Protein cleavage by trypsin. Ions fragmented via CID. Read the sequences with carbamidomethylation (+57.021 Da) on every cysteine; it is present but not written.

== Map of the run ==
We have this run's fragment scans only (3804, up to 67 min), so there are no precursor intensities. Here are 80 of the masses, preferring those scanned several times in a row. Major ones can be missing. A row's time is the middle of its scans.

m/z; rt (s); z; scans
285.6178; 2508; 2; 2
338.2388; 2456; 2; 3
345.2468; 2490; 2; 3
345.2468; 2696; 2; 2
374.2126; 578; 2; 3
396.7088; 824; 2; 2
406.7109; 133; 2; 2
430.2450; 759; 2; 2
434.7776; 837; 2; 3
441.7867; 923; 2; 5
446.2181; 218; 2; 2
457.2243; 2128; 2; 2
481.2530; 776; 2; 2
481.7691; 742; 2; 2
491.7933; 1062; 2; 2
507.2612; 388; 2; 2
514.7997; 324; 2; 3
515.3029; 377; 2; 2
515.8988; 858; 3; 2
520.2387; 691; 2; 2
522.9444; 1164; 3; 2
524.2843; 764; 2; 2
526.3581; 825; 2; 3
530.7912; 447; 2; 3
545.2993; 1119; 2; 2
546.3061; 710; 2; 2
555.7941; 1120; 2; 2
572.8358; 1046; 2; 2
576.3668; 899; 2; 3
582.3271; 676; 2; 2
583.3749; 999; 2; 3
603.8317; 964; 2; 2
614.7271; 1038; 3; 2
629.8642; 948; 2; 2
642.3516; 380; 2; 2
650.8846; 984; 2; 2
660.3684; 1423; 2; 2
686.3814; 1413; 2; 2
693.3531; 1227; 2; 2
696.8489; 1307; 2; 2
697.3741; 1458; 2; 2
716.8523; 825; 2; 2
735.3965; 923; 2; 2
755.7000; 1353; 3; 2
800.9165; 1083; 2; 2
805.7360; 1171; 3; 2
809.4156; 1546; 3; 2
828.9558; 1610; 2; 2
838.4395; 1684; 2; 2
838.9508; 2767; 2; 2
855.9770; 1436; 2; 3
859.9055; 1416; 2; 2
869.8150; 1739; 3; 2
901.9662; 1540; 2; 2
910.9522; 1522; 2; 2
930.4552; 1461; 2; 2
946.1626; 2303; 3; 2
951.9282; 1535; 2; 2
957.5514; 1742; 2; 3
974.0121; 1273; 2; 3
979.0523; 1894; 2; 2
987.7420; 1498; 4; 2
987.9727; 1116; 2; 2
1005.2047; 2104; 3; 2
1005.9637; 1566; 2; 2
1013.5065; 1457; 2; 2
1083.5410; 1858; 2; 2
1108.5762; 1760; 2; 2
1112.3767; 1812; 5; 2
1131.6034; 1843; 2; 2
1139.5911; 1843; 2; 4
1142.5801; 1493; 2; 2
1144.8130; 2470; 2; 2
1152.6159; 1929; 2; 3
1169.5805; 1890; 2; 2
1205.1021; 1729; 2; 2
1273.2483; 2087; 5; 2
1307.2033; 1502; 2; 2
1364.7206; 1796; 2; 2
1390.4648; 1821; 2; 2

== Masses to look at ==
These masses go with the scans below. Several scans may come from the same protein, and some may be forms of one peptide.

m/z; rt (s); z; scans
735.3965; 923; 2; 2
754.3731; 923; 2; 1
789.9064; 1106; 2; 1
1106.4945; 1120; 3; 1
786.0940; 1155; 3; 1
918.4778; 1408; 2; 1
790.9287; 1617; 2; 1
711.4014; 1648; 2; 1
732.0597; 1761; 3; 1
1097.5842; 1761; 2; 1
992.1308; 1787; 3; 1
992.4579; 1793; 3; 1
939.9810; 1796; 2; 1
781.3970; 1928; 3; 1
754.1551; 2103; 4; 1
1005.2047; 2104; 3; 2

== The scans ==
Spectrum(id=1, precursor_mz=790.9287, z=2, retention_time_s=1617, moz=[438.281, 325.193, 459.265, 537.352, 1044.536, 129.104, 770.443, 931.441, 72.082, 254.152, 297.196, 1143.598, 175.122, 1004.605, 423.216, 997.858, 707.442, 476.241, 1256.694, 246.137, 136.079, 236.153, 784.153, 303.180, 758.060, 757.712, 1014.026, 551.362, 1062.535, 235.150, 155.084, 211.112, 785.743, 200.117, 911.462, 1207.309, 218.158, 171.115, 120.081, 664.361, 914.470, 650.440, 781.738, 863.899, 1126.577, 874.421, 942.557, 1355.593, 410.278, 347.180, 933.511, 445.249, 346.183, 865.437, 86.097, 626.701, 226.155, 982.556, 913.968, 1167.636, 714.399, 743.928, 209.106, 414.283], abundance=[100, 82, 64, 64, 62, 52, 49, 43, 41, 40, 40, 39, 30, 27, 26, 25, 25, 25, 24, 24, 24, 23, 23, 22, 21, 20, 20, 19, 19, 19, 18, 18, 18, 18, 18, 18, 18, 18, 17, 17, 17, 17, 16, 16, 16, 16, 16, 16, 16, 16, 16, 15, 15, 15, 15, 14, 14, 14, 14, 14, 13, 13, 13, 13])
Assignments: 175.122 -> y1 | 303.180 -> y2 | 874.421 -> y7 | 931.441 -> y8 | 1044.536 -> y9 | 1143.598 -> y10 | 1256.694 -> y11 | 664.361 -> y12++ | 155.084 -> b2 | 254.152 -> b3 | 325.193 -> b4 | 438.281 -> b5 | 537.352 -> b6 | 650.440 -> b7 | 707.442 -> b8 | 423.216 -> y3-NH3 | 1126.577 -> y10-NH3 | 226.155 -> a3 | 297.196 -> a4 | 410.278 -> a5 | 72.082 -> Imm-V | 86.097 -> Imm-L/I | 120.081 -> Imm-F
First choice: PGVALVLGFSEAHQR (99%)

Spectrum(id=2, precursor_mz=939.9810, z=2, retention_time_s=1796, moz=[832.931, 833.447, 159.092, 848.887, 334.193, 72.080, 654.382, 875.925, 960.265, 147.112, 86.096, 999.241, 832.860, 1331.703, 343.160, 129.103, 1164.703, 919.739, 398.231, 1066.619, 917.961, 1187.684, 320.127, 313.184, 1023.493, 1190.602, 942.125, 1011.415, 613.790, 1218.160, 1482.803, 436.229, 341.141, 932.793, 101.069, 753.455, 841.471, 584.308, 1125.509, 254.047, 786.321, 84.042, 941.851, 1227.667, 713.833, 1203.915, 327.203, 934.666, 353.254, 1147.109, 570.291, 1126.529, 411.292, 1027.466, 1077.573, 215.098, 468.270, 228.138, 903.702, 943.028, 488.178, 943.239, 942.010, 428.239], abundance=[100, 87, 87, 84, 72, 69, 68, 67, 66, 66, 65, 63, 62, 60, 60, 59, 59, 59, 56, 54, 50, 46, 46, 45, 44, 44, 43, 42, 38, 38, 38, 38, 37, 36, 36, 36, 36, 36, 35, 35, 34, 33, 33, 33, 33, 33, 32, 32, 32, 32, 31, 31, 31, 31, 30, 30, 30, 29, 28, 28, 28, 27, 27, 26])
Assignments: 147.112 -> y1 | 786.321 -> y6 | 1027.466 -> y8 | 1126.529 -> y9 | 832.931 -> y14++ | 654.382 -> b6 | 753.455 -> b7 | 1164.703 -> b11 | 1331.703 -> b12 | 129.103 -> y1-H2O | 327.203 -> int(VVQ) | 72.080 -> Imm-V | 86.096 -> Imm-L/I | 159.092 -> Imm-W
First choice: VDVQLVVVQLAETNWK plus a calcium ion in place of two protons (+37.947 Da), site not determined (90%)

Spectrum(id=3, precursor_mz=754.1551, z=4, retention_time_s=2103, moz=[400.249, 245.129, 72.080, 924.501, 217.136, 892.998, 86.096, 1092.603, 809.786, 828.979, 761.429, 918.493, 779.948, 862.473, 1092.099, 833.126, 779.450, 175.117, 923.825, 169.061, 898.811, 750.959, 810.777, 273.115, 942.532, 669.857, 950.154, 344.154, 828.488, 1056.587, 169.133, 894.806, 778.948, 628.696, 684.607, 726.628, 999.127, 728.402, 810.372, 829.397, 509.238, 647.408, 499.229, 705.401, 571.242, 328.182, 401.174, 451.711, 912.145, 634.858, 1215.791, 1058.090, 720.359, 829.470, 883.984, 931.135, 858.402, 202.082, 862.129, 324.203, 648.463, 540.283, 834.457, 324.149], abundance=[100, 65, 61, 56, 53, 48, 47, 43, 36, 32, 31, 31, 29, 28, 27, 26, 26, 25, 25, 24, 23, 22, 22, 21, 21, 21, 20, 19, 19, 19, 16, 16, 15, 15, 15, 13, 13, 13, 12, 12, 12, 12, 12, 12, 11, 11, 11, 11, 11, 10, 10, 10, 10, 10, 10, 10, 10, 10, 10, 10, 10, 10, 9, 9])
Assignments: 175.117 -> y1 | 761.429 -> y6 | 778.948 -> y14++ | 828.488 -> y15++ | 892.998 -> y16++ | 942.532 -> y17++ | 628.696 -> y17+++ | 1056.587 -> y19++ | 1092.099 -> y20++ | 728.402 -> y20+++ | 833.126 -> y24+++ | 862.129 -> y25+++ | 923.825 -> y27+++ | 245.129 -> b2 | 883.984 -> y16-H2O++ | 499.229 -> b5-H2O | 571.242 -> b6-NH3 | 217.136 -> a2 | 273.115 -> int(ANS) | 328.182 -> int(DLV) | 344.154 -> int(ANSA) | 72.080 -> Imm-V | 86.096 -> Imm-L/I | 779.450 -> y14++ isotope | 779.948 -> y14++ 2nd isotope | 1092.603 -> y20++ isotope
First choice: LMANSAGSVADLVEVGIRVEGLADVIMKR (90%)

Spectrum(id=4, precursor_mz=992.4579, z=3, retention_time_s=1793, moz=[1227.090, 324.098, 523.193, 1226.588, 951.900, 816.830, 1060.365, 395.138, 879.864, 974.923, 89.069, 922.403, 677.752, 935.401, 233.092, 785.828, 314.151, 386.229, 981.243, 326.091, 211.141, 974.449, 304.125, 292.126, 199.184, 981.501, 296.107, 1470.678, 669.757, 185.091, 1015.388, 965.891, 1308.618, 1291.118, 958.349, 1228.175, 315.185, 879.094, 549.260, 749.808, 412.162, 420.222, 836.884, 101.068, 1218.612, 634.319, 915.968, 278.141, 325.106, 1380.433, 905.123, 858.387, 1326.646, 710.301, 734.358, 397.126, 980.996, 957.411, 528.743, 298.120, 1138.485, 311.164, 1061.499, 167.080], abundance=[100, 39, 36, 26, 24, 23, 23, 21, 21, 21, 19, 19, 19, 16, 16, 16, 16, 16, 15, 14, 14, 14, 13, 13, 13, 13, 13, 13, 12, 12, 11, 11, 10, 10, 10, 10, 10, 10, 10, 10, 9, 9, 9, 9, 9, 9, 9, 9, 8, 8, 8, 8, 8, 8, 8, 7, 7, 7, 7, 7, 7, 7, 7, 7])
Assignments: 420.222 -> y4 | 549.260 -> y5 | 981.501 -> y18++ | 1061.499 -> y19++ | 1227.090 -> y22++ | 1291.118 -> y23++ | 1326.646 -> y24++ | 324.098 -> b2 | 395.138 -> b3 | 523.193 -> b4 | 296.107 -> a2
First choice: YCAQPSFCPN(deam)ELLQPLHDLAAEASSR (30%); YCAQPSFCPNELLQ(deam)PLHDLAAEASSR (20%)
These differ only in where the modification sits.

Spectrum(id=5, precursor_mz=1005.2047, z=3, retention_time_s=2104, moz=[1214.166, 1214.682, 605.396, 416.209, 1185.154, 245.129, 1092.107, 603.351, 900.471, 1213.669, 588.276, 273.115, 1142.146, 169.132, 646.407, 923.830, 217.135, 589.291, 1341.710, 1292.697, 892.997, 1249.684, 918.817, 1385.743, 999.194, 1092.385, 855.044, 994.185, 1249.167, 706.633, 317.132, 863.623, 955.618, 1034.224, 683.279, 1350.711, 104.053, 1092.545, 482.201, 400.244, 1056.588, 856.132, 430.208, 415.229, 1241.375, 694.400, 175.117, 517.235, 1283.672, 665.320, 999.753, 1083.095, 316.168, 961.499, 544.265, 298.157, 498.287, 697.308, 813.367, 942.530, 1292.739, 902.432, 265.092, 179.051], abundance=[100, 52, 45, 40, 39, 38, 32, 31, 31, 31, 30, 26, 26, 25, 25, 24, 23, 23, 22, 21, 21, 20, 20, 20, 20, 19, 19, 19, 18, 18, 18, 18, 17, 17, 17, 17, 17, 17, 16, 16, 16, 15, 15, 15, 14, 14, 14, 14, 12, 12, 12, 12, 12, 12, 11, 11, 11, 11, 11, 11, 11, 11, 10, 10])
Same neutral mass as scan 3, at another charge and at about the same time. The peaks in common include that scan's b2, y1, y16++, y17++, y19++, y20++ and y27+++.
Assignments: 175.117 -> y1 | 646.407 -> y5 | 892.997 -> y16++ | 942.530 -> y17++ | 1056.588 -> y19++ | 1092.107 -> y20++ | 1185.154 -> y22++ | 1213.669 -> y23++ | 1249.167 -> y24++ | 1292.697 -> y25++ | 923.830 -> y27+++ | 245.129 -> b2 | 316.168 -> b3 | 430.208 -> b4 | 517.235 -> b5 | 588.276 -> b6 | 902.432 -> b10 | 1083.095 -> y20-H2O++ | 298.157 -> b3-H2O | 217.135 -> a2 | 999.194 -> precursor-H2O+++ | 273.115 -> int(ANS) | 104.053 -> Imm-M
First choice: LMANSAGSVADLVEVGIRVEGLADVIMKR (90%)

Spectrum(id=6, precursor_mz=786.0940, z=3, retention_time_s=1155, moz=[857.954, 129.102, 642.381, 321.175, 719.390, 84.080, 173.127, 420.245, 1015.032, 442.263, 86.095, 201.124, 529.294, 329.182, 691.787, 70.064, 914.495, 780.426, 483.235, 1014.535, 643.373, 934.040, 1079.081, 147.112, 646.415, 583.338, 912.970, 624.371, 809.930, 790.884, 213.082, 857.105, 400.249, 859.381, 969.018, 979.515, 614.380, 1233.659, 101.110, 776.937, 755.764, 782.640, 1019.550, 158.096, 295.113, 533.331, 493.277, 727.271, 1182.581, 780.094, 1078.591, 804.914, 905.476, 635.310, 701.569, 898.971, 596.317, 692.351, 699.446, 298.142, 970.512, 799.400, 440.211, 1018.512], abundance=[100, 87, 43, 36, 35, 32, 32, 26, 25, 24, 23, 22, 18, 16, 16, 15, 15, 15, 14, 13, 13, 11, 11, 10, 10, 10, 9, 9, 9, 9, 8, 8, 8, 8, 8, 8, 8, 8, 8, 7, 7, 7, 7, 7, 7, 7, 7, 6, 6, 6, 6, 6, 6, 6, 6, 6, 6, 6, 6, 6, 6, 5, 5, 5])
Assignments: 147.112 -> y1 | 321.175 -> y3 | 420.245 -> y4 | 533.331 -> y5 | 646.415 -> y6 | 857.954 -> y15++ | 914.495 -> y16++ | 1014.535 -> y18++ | 1078.591 -> y19++ | 719.390 -> y19+++ | 201.124 -> b2 | 400.249 -> b4 | 529.294 -> b5 | 642.381 -> b6 | 799.400 -> b14++ | 969.018 -> b17++ | 129.102 -> y1-H2O | 905.476 -> y16-H2O++ | 970.512 -> y17-NH3++ | 624.371 -> b6-H2O | 790.884 -> b14-NH3++ | 173.127 -> a2 | 780.094 -> precursor-H2O+++ | 780.426 -> precursor-NH3+++ | 329.182 -> int(KAE) | 442.263 -> int(IKAE) | 483.235 -> int(PPCK) | 70.064 -> Imm-P | 84.080 -> Imm-K-NH3 | 86.095 -> Imm-L/I | 1015.032 -> y18++ isotope
First choice: SIKAEIPPCKEETNLIIVSSK (99%)

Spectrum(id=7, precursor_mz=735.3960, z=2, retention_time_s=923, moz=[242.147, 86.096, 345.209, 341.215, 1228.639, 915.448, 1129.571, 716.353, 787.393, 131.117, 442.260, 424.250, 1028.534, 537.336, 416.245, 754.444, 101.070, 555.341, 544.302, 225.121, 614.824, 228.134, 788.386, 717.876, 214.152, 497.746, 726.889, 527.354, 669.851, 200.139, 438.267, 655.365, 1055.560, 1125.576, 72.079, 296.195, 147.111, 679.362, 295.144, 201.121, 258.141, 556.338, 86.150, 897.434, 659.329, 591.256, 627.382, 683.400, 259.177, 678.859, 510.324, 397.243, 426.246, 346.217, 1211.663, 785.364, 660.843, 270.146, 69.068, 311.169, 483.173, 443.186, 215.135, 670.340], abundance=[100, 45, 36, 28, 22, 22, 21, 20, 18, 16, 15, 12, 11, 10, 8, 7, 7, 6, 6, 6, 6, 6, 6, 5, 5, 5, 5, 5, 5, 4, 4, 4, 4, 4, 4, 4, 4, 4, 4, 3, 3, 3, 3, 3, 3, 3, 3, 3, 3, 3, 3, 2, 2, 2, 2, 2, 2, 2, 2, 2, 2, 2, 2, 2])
Assignments: 147.111 -> y1 | 345.209 -> y3 | 416.245 -> y4 | 544.302 -> y5 | 659.329 -> y6 | 716.353 -> y7 | 787.393 -> y8 | 915.448 -> y9 | 1028.534 -> y10 | 1129.571 -> y11 | 1228.639 -> y12 | 614.824 -> y12++ | 678.859 -> y13++ | 242.147 -> b2 | 341.215 -> b3 | 442.260 -> b4 | 555.341 -> b5 | 683.400 -> b6 | 754.444 -> b7 | 1125.576 -> b11 | 897.434 -> y9-H2O | 669.851 -> y13-H2O++ | 670.340 -> y13-NH3++ | 225.121 -> b2-NH3 | 424.250 -> b4-H2O | 537.336 -> b5-H2O | 214.152 -> a2 | 527.354 -> a5 | 726.889 -> precursor-NH3++ | 200.139 -> int(QV-CO) | 201.121 -> int(VT) | 215.135 -> int(TI) | 228.134 -> int(QV) | 72.079 -> Imm-V | 86.096 -> Imm-L/I | 101.070 -> Imm-Q | 679.362 -> y13++ isotope
First choice: IQVTIQAGDQAPTK (99%)

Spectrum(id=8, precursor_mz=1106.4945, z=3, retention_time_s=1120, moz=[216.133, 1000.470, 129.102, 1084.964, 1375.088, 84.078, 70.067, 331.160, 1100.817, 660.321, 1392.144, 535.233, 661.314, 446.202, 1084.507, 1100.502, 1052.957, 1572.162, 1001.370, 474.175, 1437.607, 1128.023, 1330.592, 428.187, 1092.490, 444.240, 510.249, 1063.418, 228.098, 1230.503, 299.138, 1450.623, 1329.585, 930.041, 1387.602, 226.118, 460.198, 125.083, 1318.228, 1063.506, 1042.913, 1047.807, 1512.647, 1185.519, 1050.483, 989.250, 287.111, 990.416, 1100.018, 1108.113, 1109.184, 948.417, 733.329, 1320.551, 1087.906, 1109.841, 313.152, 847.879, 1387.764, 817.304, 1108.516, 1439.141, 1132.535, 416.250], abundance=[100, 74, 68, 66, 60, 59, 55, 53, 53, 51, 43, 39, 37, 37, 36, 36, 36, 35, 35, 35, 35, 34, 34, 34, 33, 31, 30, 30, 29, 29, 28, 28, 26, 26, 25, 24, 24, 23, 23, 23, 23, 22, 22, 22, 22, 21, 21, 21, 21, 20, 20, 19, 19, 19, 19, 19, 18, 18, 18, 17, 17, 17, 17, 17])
Assignments: 535.233 -> y4 | 733.329 -> y6 | 990.416 -> y8 | 1084.507 -> y19++ | 1128.023 -> y20++ | 1185.519 -> y21++ | 1329.585 -> y23++ | 1437.607 -> y25++ | 216.133 -> b2 | 331.160 -> b3 | 444.240 -> b4 | 660.321 -> b6 | 948.417 -> b8 | 1063.418 -> b9 | 1320.551 -> b12 | 1392.144 -> b25++ | 129.102 -> y1-H2O | 313.152 -> b3-H2O | 416.250 -> a4 | 1100.502 -> precursor-H2O+++ | 1100.817 -> precursor-NH3+++ | 70.067 -> Imm-P
First choice: SKDLTDCQDSAVQSTGMAYIRPCPTCPMK (90%)

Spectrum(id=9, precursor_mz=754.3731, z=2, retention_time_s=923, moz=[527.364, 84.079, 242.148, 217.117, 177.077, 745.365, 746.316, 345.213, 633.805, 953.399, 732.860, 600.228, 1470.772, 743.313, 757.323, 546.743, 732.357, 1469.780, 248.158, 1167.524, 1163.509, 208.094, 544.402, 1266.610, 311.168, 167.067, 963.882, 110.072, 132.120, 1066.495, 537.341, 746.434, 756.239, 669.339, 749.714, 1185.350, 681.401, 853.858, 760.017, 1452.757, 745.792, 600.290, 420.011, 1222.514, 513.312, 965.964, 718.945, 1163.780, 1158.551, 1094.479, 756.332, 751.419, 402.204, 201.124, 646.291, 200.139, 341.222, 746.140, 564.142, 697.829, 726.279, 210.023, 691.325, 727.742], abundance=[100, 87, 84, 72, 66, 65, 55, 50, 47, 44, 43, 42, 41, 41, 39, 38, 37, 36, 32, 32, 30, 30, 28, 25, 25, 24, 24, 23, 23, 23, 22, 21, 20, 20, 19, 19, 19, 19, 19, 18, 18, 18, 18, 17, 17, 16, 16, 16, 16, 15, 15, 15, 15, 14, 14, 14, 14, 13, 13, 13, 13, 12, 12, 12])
Compared with scan 7, the neutral mass is about 37.95 Da heavier. Shared peaks include scan 7's b2, b3 and y3. Moved by the same mass, divided by the ion's charge: that scan's y9 to 953.399, y10 to 1066.495, y11 to 1167.524, y12 to 1266.610, y12++ to 633.805.
Assignments: 248.158 -> y2 | 345.213 -> y3 | 953.399 -> y9 | 1066.495 -> y10 | 1167.524 -> y11 | 1266.610 -> y12 | 633.805 -> y12++ | 697.829 -> y13++ | 242.148 -> b2 | 341.222 -> b3 | 537.341 -> b5-H2O | 745.365 -> precursor-H2O++
First choice: IQVTIQAGDQAPTK + a calcium ion in place of two protons (+37.947 Da) (site open) (90%)

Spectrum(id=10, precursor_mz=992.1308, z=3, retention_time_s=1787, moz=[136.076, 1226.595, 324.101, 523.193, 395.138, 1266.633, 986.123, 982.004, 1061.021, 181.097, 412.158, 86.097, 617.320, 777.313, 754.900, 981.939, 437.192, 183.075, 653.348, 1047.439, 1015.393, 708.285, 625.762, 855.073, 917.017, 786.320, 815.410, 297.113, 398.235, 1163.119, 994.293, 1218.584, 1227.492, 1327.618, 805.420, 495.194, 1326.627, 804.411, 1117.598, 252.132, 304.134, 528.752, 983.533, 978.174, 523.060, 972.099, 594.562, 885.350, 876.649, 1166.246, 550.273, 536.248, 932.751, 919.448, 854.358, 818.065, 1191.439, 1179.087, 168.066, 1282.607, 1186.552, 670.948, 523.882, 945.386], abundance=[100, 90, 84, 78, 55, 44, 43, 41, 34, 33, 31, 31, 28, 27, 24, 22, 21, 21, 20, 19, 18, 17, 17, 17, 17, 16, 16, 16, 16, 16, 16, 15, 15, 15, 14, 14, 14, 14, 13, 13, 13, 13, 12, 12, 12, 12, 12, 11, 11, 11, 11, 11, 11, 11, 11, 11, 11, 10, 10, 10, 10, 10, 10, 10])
Assignments: 804.411 -> y8 | 919.448 -> y9 | 528.752 -> y10++ | 1266.633 -> y12 | 1061.021 -> y19++ | 1226.595 -> y22++ | 324.101 -> b2 | 395.138 -> b3 | 523.193 -> b4 | 854.358 -> b7 | 986.123 -> precursor-H2O+++ | 86.097 -> Imm-L/I | 136.076 -> Imm-Y
First choice: YCAQPSFCPNELLQPLHDLAAEASSR (90%)

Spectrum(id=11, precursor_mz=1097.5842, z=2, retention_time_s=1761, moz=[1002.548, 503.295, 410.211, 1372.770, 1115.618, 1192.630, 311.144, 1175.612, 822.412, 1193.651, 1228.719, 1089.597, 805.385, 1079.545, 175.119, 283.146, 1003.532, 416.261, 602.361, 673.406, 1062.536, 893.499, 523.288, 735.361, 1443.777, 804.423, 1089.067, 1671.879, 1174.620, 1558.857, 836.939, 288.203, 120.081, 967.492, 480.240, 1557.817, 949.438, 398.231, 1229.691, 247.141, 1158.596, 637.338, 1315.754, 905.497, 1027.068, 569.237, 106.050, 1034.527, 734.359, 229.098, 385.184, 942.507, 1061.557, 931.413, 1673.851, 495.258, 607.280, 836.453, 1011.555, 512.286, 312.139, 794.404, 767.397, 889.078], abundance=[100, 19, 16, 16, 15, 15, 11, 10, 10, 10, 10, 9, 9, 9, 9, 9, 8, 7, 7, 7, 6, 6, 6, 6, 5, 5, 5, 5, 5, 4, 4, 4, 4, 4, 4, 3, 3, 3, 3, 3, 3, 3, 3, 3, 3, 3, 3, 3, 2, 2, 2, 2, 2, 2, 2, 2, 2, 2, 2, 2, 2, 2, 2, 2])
Assignments: 175.119 -> y1 | 288.203 -> y2 | 416.261 -> y3 | 503.295 -> y4 | 602.361 -> y5 | 673.406 -> y6 | 905.497 -> y8 | 1002.548 -> y9 | 1115.618 -> y10 | 1228.719 -> y11 | 1315.754 -> y12 | 1372.770 -> y13 | 1443.777 -> y14 | 1557.817 -> y15 | 1671.879 -> y16 | 836.453 -> y16++ | 942.507 -> y18++ | 311.144 -> b2 | 410.211 -> b3 | 523.288 -> b4 | 637.338 -> b5 | 822.412 -> b7 | 1079.545 -> b10 | 1192.630 -> b11 | 734.359 -> b6-NH3 | 805.385 -> b7-NH3 | 949.438 -> b9-NH3 | 1061.557 -> b10-H2O | 1062.536 -> b10-NH3 | 1174.620 -> b11-H2O | 1175.612 -> b11-NH3 | 1673.851 -> b16-H2O | 283.146 -> a2 | 1089.067 -> precursor-NH3++ | 120.081 -> Imm-F
First choice: YFVLNNAGSLIPTMAVSQLR (99%)

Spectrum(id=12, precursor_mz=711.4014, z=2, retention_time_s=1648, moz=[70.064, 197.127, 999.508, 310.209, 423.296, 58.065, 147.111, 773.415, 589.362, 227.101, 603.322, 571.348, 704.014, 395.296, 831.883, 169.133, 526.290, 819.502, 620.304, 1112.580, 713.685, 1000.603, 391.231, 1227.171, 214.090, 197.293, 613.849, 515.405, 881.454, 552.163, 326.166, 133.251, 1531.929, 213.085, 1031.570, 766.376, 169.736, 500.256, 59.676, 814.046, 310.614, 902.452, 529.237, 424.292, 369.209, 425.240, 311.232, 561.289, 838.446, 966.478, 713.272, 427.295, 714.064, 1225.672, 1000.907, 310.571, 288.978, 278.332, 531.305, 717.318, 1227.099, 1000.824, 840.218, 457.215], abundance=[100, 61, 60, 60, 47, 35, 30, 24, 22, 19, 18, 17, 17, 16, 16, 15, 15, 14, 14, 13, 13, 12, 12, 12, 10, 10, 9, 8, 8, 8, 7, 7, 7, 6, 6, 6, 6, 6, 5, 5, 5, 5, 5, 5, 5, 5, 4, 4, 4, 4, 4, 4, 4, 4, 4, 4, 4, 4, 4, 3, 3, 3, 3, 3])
Assignments: 147.111 -> y1 | 391.231 -> y3 | 773.415 -> y7 | 902.452 -> y8 | 999.508 -> y9 | 500.256 -> y9++ | 1112.580 -> y10 | 1225.672 -> y11 | 197.127 -> b2 | 310.209 -> b3 | 423.296 -> b4 | 819.502 -> b8 | 1031.570 -> b10 | 169.133 -> a2 | 395.296 -> a4 | 213.085 -> int(PD) | 227.101 -> int(PE) | 326.166 -> int(PDI) | 70.064 -> Imm-P
First choice: PVLLPEAVPDIMK (99%)

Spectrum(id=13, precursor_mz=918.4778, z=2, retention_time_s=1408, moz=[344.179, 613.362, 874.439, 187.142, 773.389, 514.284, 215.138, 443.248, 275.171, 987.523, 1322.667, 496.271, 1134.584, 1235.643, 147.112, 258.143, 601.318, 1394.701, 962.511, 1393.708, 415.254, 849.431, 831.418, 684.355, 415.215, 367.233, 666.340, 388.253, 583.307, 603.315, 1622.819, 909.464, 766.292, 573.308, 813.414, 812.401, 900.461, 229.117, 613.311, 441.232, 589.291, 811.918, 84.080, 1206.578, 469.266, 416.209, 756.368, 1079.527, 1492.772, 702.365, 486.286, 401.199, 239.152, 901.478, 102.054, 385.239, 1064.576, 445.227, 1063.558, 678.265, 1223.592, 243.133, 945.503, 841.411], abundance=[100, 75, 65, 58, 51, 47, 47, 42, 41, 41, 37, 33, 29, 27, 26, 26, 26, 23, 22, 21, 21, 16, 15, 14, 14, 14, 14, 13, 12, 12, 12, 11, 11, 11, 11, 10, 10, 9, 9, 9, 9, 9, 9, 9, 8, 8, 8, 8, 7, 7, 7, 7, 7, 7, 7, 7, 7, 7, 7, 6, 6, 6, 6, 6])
Assignments: 147.112 -> y1 | 275.171 -> y2 | 388.253 -> y3 | 613.362 -> y5 | 773.389 -> y6 | 874.439 -> y7 | 987.523 -> y8 | 1134.584 -> y9 | 1235.643 -> y10 | 1322.667 -> y11 | 1393.708 -> y12 | 1492.772 -> y13 | 215.138 -> b2 | 344.179 -> b3 | 443.248 -> b4 | 514.284 -> b5 | 601.318 -> b6 | 702.365 -> b7 | 849.431 -> b8 | 962.511 -> b9 | 1063.558 -> b10 | 1223.592 -> b11 | 258.143 -> y2-NH3 | 756.368 -> y6-NH3 | 496.271 -> b5-H2O | 583.307 -> b6-H2O | 684.355 -> b7-H2O | 831.418 -> b8-H2O | 187.142 -> a2 | 415.254 -> a4 | 486.286 -> a5 | 909.464 -> precursor-H2O++ | 229.117 -> int(EV) | 243.133 -> int(LE) | 84.080 -> Imm-K-NH3 | 102.054 -> Imm-E | 1394.701 -> y12 isotope
First choice: TLEVASTFLTCPQIQK (99%)

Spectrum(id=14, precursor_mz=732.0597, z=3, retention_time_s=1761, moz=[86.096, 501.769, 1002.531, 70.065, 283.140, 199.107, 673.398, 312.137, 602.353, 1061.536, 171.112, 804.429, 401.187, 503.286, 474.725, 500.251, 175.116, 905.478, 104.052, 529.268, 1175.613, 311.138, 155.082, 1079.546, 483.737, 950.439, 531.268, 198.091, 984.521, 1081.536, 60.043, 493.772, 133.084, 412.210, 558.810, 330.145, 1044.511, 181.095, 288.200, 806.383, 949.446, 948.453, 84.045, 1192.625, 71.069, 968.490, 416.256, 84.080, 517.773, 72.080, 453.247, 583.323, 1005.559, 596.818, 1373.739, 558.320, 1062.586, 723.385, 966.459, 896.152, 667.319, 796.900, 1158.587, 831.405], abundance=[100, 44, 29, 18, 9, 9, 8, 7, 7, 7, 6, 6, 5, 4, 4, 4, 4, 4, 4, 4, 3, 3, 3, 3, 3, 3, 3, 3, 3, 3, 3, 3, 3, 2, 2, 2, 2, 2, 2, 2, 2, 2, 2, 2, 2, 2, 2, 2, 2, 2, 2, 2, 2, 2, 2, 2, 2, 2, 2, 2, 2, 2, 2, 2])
The same neutral mass as scan 11, at another charge and at about the same time. Shared peaks include scan 11's y1, y2, y3, y4, y5, y6, y8 and y9.
Assignments: 175.116 -> y1 | 288.200 -> y2 | 416.256 -> y3 | 503.286 -> y4 | 602.353 -> y5 | 673.398 -> y6 | 804.429 -> y7 | 905.478 -> y8 | 453.247 -> y8++ | 1002.531 -> y9 | 501.769 -> y9++ | 558.320 -> y10++ | 311.138 -> b2 | 966.459 -> b9 | 1079.546 -> b10 | 1192.625 -> b11 | 984.521 -> y9-H2O | 948.453 -> b9-H2O | 949.446 -> b9-NH3 | 1061.536 -> b10-H2O | 1175.613 -> b11-NH3 | 283.140 -> a2 | 171.112 -> int(AV) | 181.095 -> int(PT-H2O) | 199.107 -> int(PT) | 312.137 -> int(PTM-H2O) | 330.145 -> int(PTM) | 500.251 -> int(PTMAV) | 60.043 -> Imm-S | 70.065 -> Imm-P | 72.080 -> Imm-V | 84.045 -> Imm-Q-NH3 | 86.096 -> Imm-L/I | 104.052 -> Imm-M | 71.069 -> Imm-P isotope
First choice: YFVLNNAGSLIPTMAVSQLR (99%)

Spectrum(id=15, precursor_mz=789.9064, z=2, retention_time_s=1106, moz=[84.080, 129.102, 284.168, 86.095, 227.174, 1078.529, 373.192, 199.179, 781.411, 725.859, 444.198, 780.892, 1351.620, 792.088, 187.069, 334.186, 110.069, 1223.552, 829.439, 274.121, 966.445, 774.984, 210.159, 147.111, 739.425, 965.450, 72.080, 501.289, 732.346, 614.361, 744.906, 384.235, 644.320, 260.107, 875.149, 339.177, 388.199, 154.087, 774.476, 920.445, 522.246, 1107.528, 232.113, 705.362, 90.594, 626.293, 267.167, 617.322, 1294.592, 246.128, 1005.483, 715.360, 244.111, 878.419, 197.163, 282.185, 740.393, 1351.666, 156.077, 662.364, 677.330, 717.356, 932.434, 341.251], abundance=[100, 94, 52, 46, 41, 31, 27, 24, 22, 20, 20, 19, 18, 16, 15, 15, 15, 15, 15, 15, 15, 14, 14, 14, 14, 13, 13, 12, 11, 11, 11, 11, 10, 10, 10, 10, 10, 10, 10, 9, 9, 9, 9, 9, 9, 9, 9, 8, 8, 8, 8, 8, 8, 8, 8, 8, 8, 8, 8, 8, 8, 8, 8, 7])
Assignments: 147.111 -> y1 | 284.168 -> y2 | 444.198 -> y3 | 644.320 -> y5 | 715.360 -> y6 | 878.419 -> y7 | 965.450 -> y8 | 1078.529 -> y9 | 1351.666 -> y11 | 725.859 -> y12++ | 388.199 -> b3 | 501.289 -> b4 | 614.361 -> b5 | 129.102 -> y1-H2O | 626.293 -> y5-H2O | 717.356 -> y12-NH3++ | 210.159 -> b2-H2O | 1005.483 -> b9-NH3 | 780.892 -> precursor-H2O++ | 781.411 -> precursor-NH3++ | 72.080 -> Imm-V | 84.080 -> Imm-K-NH3 | 86.095 -> Imm-L/I | 110.069 -> Imm-H | 966.445 -> y8 isotope
First choice: KVCLLSYASLCHK (99%)

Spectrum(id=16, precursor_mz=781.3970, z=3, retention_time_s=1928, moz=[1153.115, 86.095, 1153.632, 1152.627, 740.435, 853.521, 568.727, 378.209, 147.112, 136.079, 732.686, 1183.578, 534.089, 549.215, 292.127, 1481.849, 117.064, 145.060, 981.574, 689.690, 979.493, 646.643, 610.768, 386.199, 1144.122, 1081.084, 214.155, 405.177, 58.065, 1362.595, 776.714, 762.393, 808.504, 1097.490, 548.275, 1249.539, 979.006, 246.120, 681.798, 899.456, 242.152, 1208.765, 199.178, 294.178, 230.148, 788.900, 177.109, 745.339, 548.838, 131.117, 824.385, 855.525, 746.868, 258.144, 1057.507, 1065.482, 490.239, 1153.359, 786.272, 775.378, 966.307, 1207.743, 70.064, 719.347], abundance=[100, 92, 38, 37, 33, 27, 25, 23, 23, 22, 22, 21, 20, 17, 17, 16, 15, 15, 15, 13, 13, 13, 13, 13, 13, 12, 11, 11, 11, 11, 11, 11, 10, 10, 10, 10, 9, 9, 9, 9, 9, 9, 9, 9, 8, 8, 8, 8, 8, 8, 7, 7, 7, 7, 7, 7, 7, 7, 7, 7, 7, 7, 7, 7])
Assignments: 147.112 -> y1 | 294.178 -> y2 | 740.435 -> y6 | 853.521 -> y7 | 981.574 -> y8 | 1207.743 -> y10 | 145.060 -> b2 | 258.144 -> b3 | 386.199 -> b4 | 824.385 -> b7 | 117.064 -> a2 | 230.148 -> a3 | 292.127 -> int(FGS) | 70.064 -> Imm-P | 86.095 -> Imm-L/I
First choice: GSLQYQFGSELLQLPVHLFK with a calcium ion in place of two protons (+37.947 Da) (unlocalised) (90%)

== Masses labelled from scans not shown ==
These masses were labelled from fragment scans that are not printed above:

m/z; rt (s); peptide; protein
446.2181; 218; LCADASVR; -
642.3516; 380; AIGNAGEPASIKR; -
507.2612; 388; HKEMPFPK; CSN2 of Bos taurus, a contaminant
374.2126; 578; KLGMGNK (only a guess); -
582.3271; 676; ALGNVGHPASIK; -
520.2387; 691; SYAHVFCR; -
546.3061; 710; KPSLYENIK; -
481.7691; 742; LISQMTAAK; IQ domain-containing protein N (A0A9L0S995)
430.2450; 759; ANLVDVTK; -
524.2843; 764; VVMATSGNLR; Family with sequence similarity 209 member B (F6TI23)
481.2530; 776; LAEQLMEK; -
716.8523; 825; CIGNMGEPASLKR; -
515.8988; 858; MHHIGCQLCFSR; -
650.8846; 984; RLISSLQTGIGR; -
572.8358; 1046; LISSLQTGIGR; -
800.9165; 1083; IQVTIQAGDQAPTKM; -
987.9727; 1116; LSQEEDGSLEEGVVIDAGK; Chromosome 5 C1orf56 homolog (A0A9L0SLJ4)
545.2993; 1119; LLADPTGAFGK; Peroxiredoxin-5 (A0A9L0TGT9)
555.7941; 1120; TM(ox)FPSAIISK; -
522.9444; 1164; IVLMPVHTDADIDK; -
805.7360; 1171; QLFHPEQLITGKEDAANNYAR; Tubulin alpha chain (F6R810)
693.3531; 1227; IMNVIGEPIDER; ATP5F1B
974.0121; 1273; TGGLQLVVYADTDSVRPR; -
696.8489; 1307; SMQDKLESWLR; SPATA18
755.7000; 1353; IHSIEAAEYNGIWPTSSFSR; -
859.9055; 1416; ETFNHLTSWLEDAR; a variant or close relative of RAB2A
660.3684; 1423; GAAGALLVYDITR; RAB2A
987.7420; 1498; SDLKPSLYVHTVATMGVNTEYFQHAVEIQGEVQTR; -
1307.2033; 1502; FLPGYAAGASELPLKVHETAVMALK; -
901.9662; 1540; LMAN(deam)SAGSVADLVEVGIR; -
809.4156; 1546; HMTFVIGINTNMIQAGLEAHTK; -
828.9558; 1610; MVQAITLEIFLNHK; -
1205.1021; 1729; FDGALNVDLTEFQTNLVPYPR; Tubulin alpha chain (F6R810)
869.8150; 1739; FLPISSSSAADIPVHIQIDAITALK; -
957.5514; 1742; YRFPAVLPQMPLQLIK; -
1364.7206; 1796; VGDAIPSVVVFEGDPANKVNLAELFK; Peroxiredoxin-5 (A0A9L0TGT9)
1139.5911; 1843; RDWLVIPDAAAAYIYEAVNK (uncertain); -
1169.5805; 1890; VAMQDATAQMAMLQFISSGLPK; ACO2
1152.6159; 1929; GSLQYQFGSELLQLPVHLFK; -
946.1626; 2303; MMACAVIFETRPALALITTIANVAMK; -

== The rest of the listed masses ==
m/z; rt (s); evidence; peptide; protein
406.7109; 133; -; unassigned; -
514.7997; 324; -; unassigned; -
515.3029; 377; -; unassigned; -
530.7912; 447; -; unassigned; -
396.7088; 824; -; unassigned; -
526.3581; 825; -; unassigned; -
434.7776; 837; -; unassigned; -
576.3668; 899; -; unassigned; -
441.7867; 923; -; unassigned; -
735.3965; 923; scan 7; IQVTIQAGDQAPTK; -
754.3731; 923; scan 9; IQVTIQAGDQAPTK with a calcium ion in place of two protons (+37.947 Da) (unlocalised); -
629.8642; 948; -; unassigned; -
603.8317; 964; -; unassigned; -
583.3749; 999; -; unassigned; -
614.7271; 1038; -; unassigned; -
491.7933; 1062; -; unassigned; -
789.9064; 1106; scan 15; KVCLLSYASLCHK; -
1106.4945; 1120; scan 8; SKDLTDCQDSAVQSTGMAYIRPCPTCPMK; -
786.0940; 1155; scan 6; SIKAEIPPCKEETNLIIVSSK; -
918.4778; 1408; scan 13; TLEVASTFLTCPQIQK; -
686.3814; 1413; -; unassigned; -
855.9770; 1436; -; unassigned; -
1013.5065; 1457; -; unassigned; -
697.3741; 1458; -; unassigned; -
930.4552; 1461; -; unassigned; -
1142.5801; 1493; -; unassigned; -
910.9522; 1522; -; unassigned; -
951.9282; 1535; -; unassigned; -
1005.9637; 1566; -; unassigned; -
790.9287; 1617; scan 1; PGVALVLGFSEAHQR; -
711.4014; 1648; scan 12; PVLLPEAVPDIMK; -
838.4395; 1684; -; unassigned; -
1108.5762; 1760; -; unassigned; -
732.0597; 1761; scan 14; YFVLNNAGSLIPTMAVSQLR; -
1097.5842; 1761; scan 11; YFVLNNAGSLIPTMAVSQLR; -
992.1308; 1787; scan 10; YCAQPSFCPNELLQPLHDLAAEASSR; -
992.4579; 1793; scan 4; YCAQPSFCPN(deam)ELLQPLHDLAAEASSR (only a guess); -
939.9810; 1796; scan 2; VDVQLVVVQLAETNWK plus a calcium ion in place of two protons (+37.947 Da), site not determined; -
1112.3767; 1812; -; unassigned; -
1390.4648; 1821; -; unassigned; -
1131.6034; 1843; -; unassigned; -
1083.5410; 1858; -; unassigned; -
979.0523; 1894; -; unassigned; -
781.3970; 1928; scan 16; GSLQYQFGSELLQLPVHLFK, carrying a calcium ion in place of two protons (+37.947 Da) at an undetermined site; -
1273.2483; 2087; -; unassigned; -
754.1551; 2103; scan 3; LMANSAGSVADLVEVGIRVEGLADVIMKR; -
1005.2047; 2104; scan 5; LMANSAGSVADLVEVGIRVEGLADVIMKR; -
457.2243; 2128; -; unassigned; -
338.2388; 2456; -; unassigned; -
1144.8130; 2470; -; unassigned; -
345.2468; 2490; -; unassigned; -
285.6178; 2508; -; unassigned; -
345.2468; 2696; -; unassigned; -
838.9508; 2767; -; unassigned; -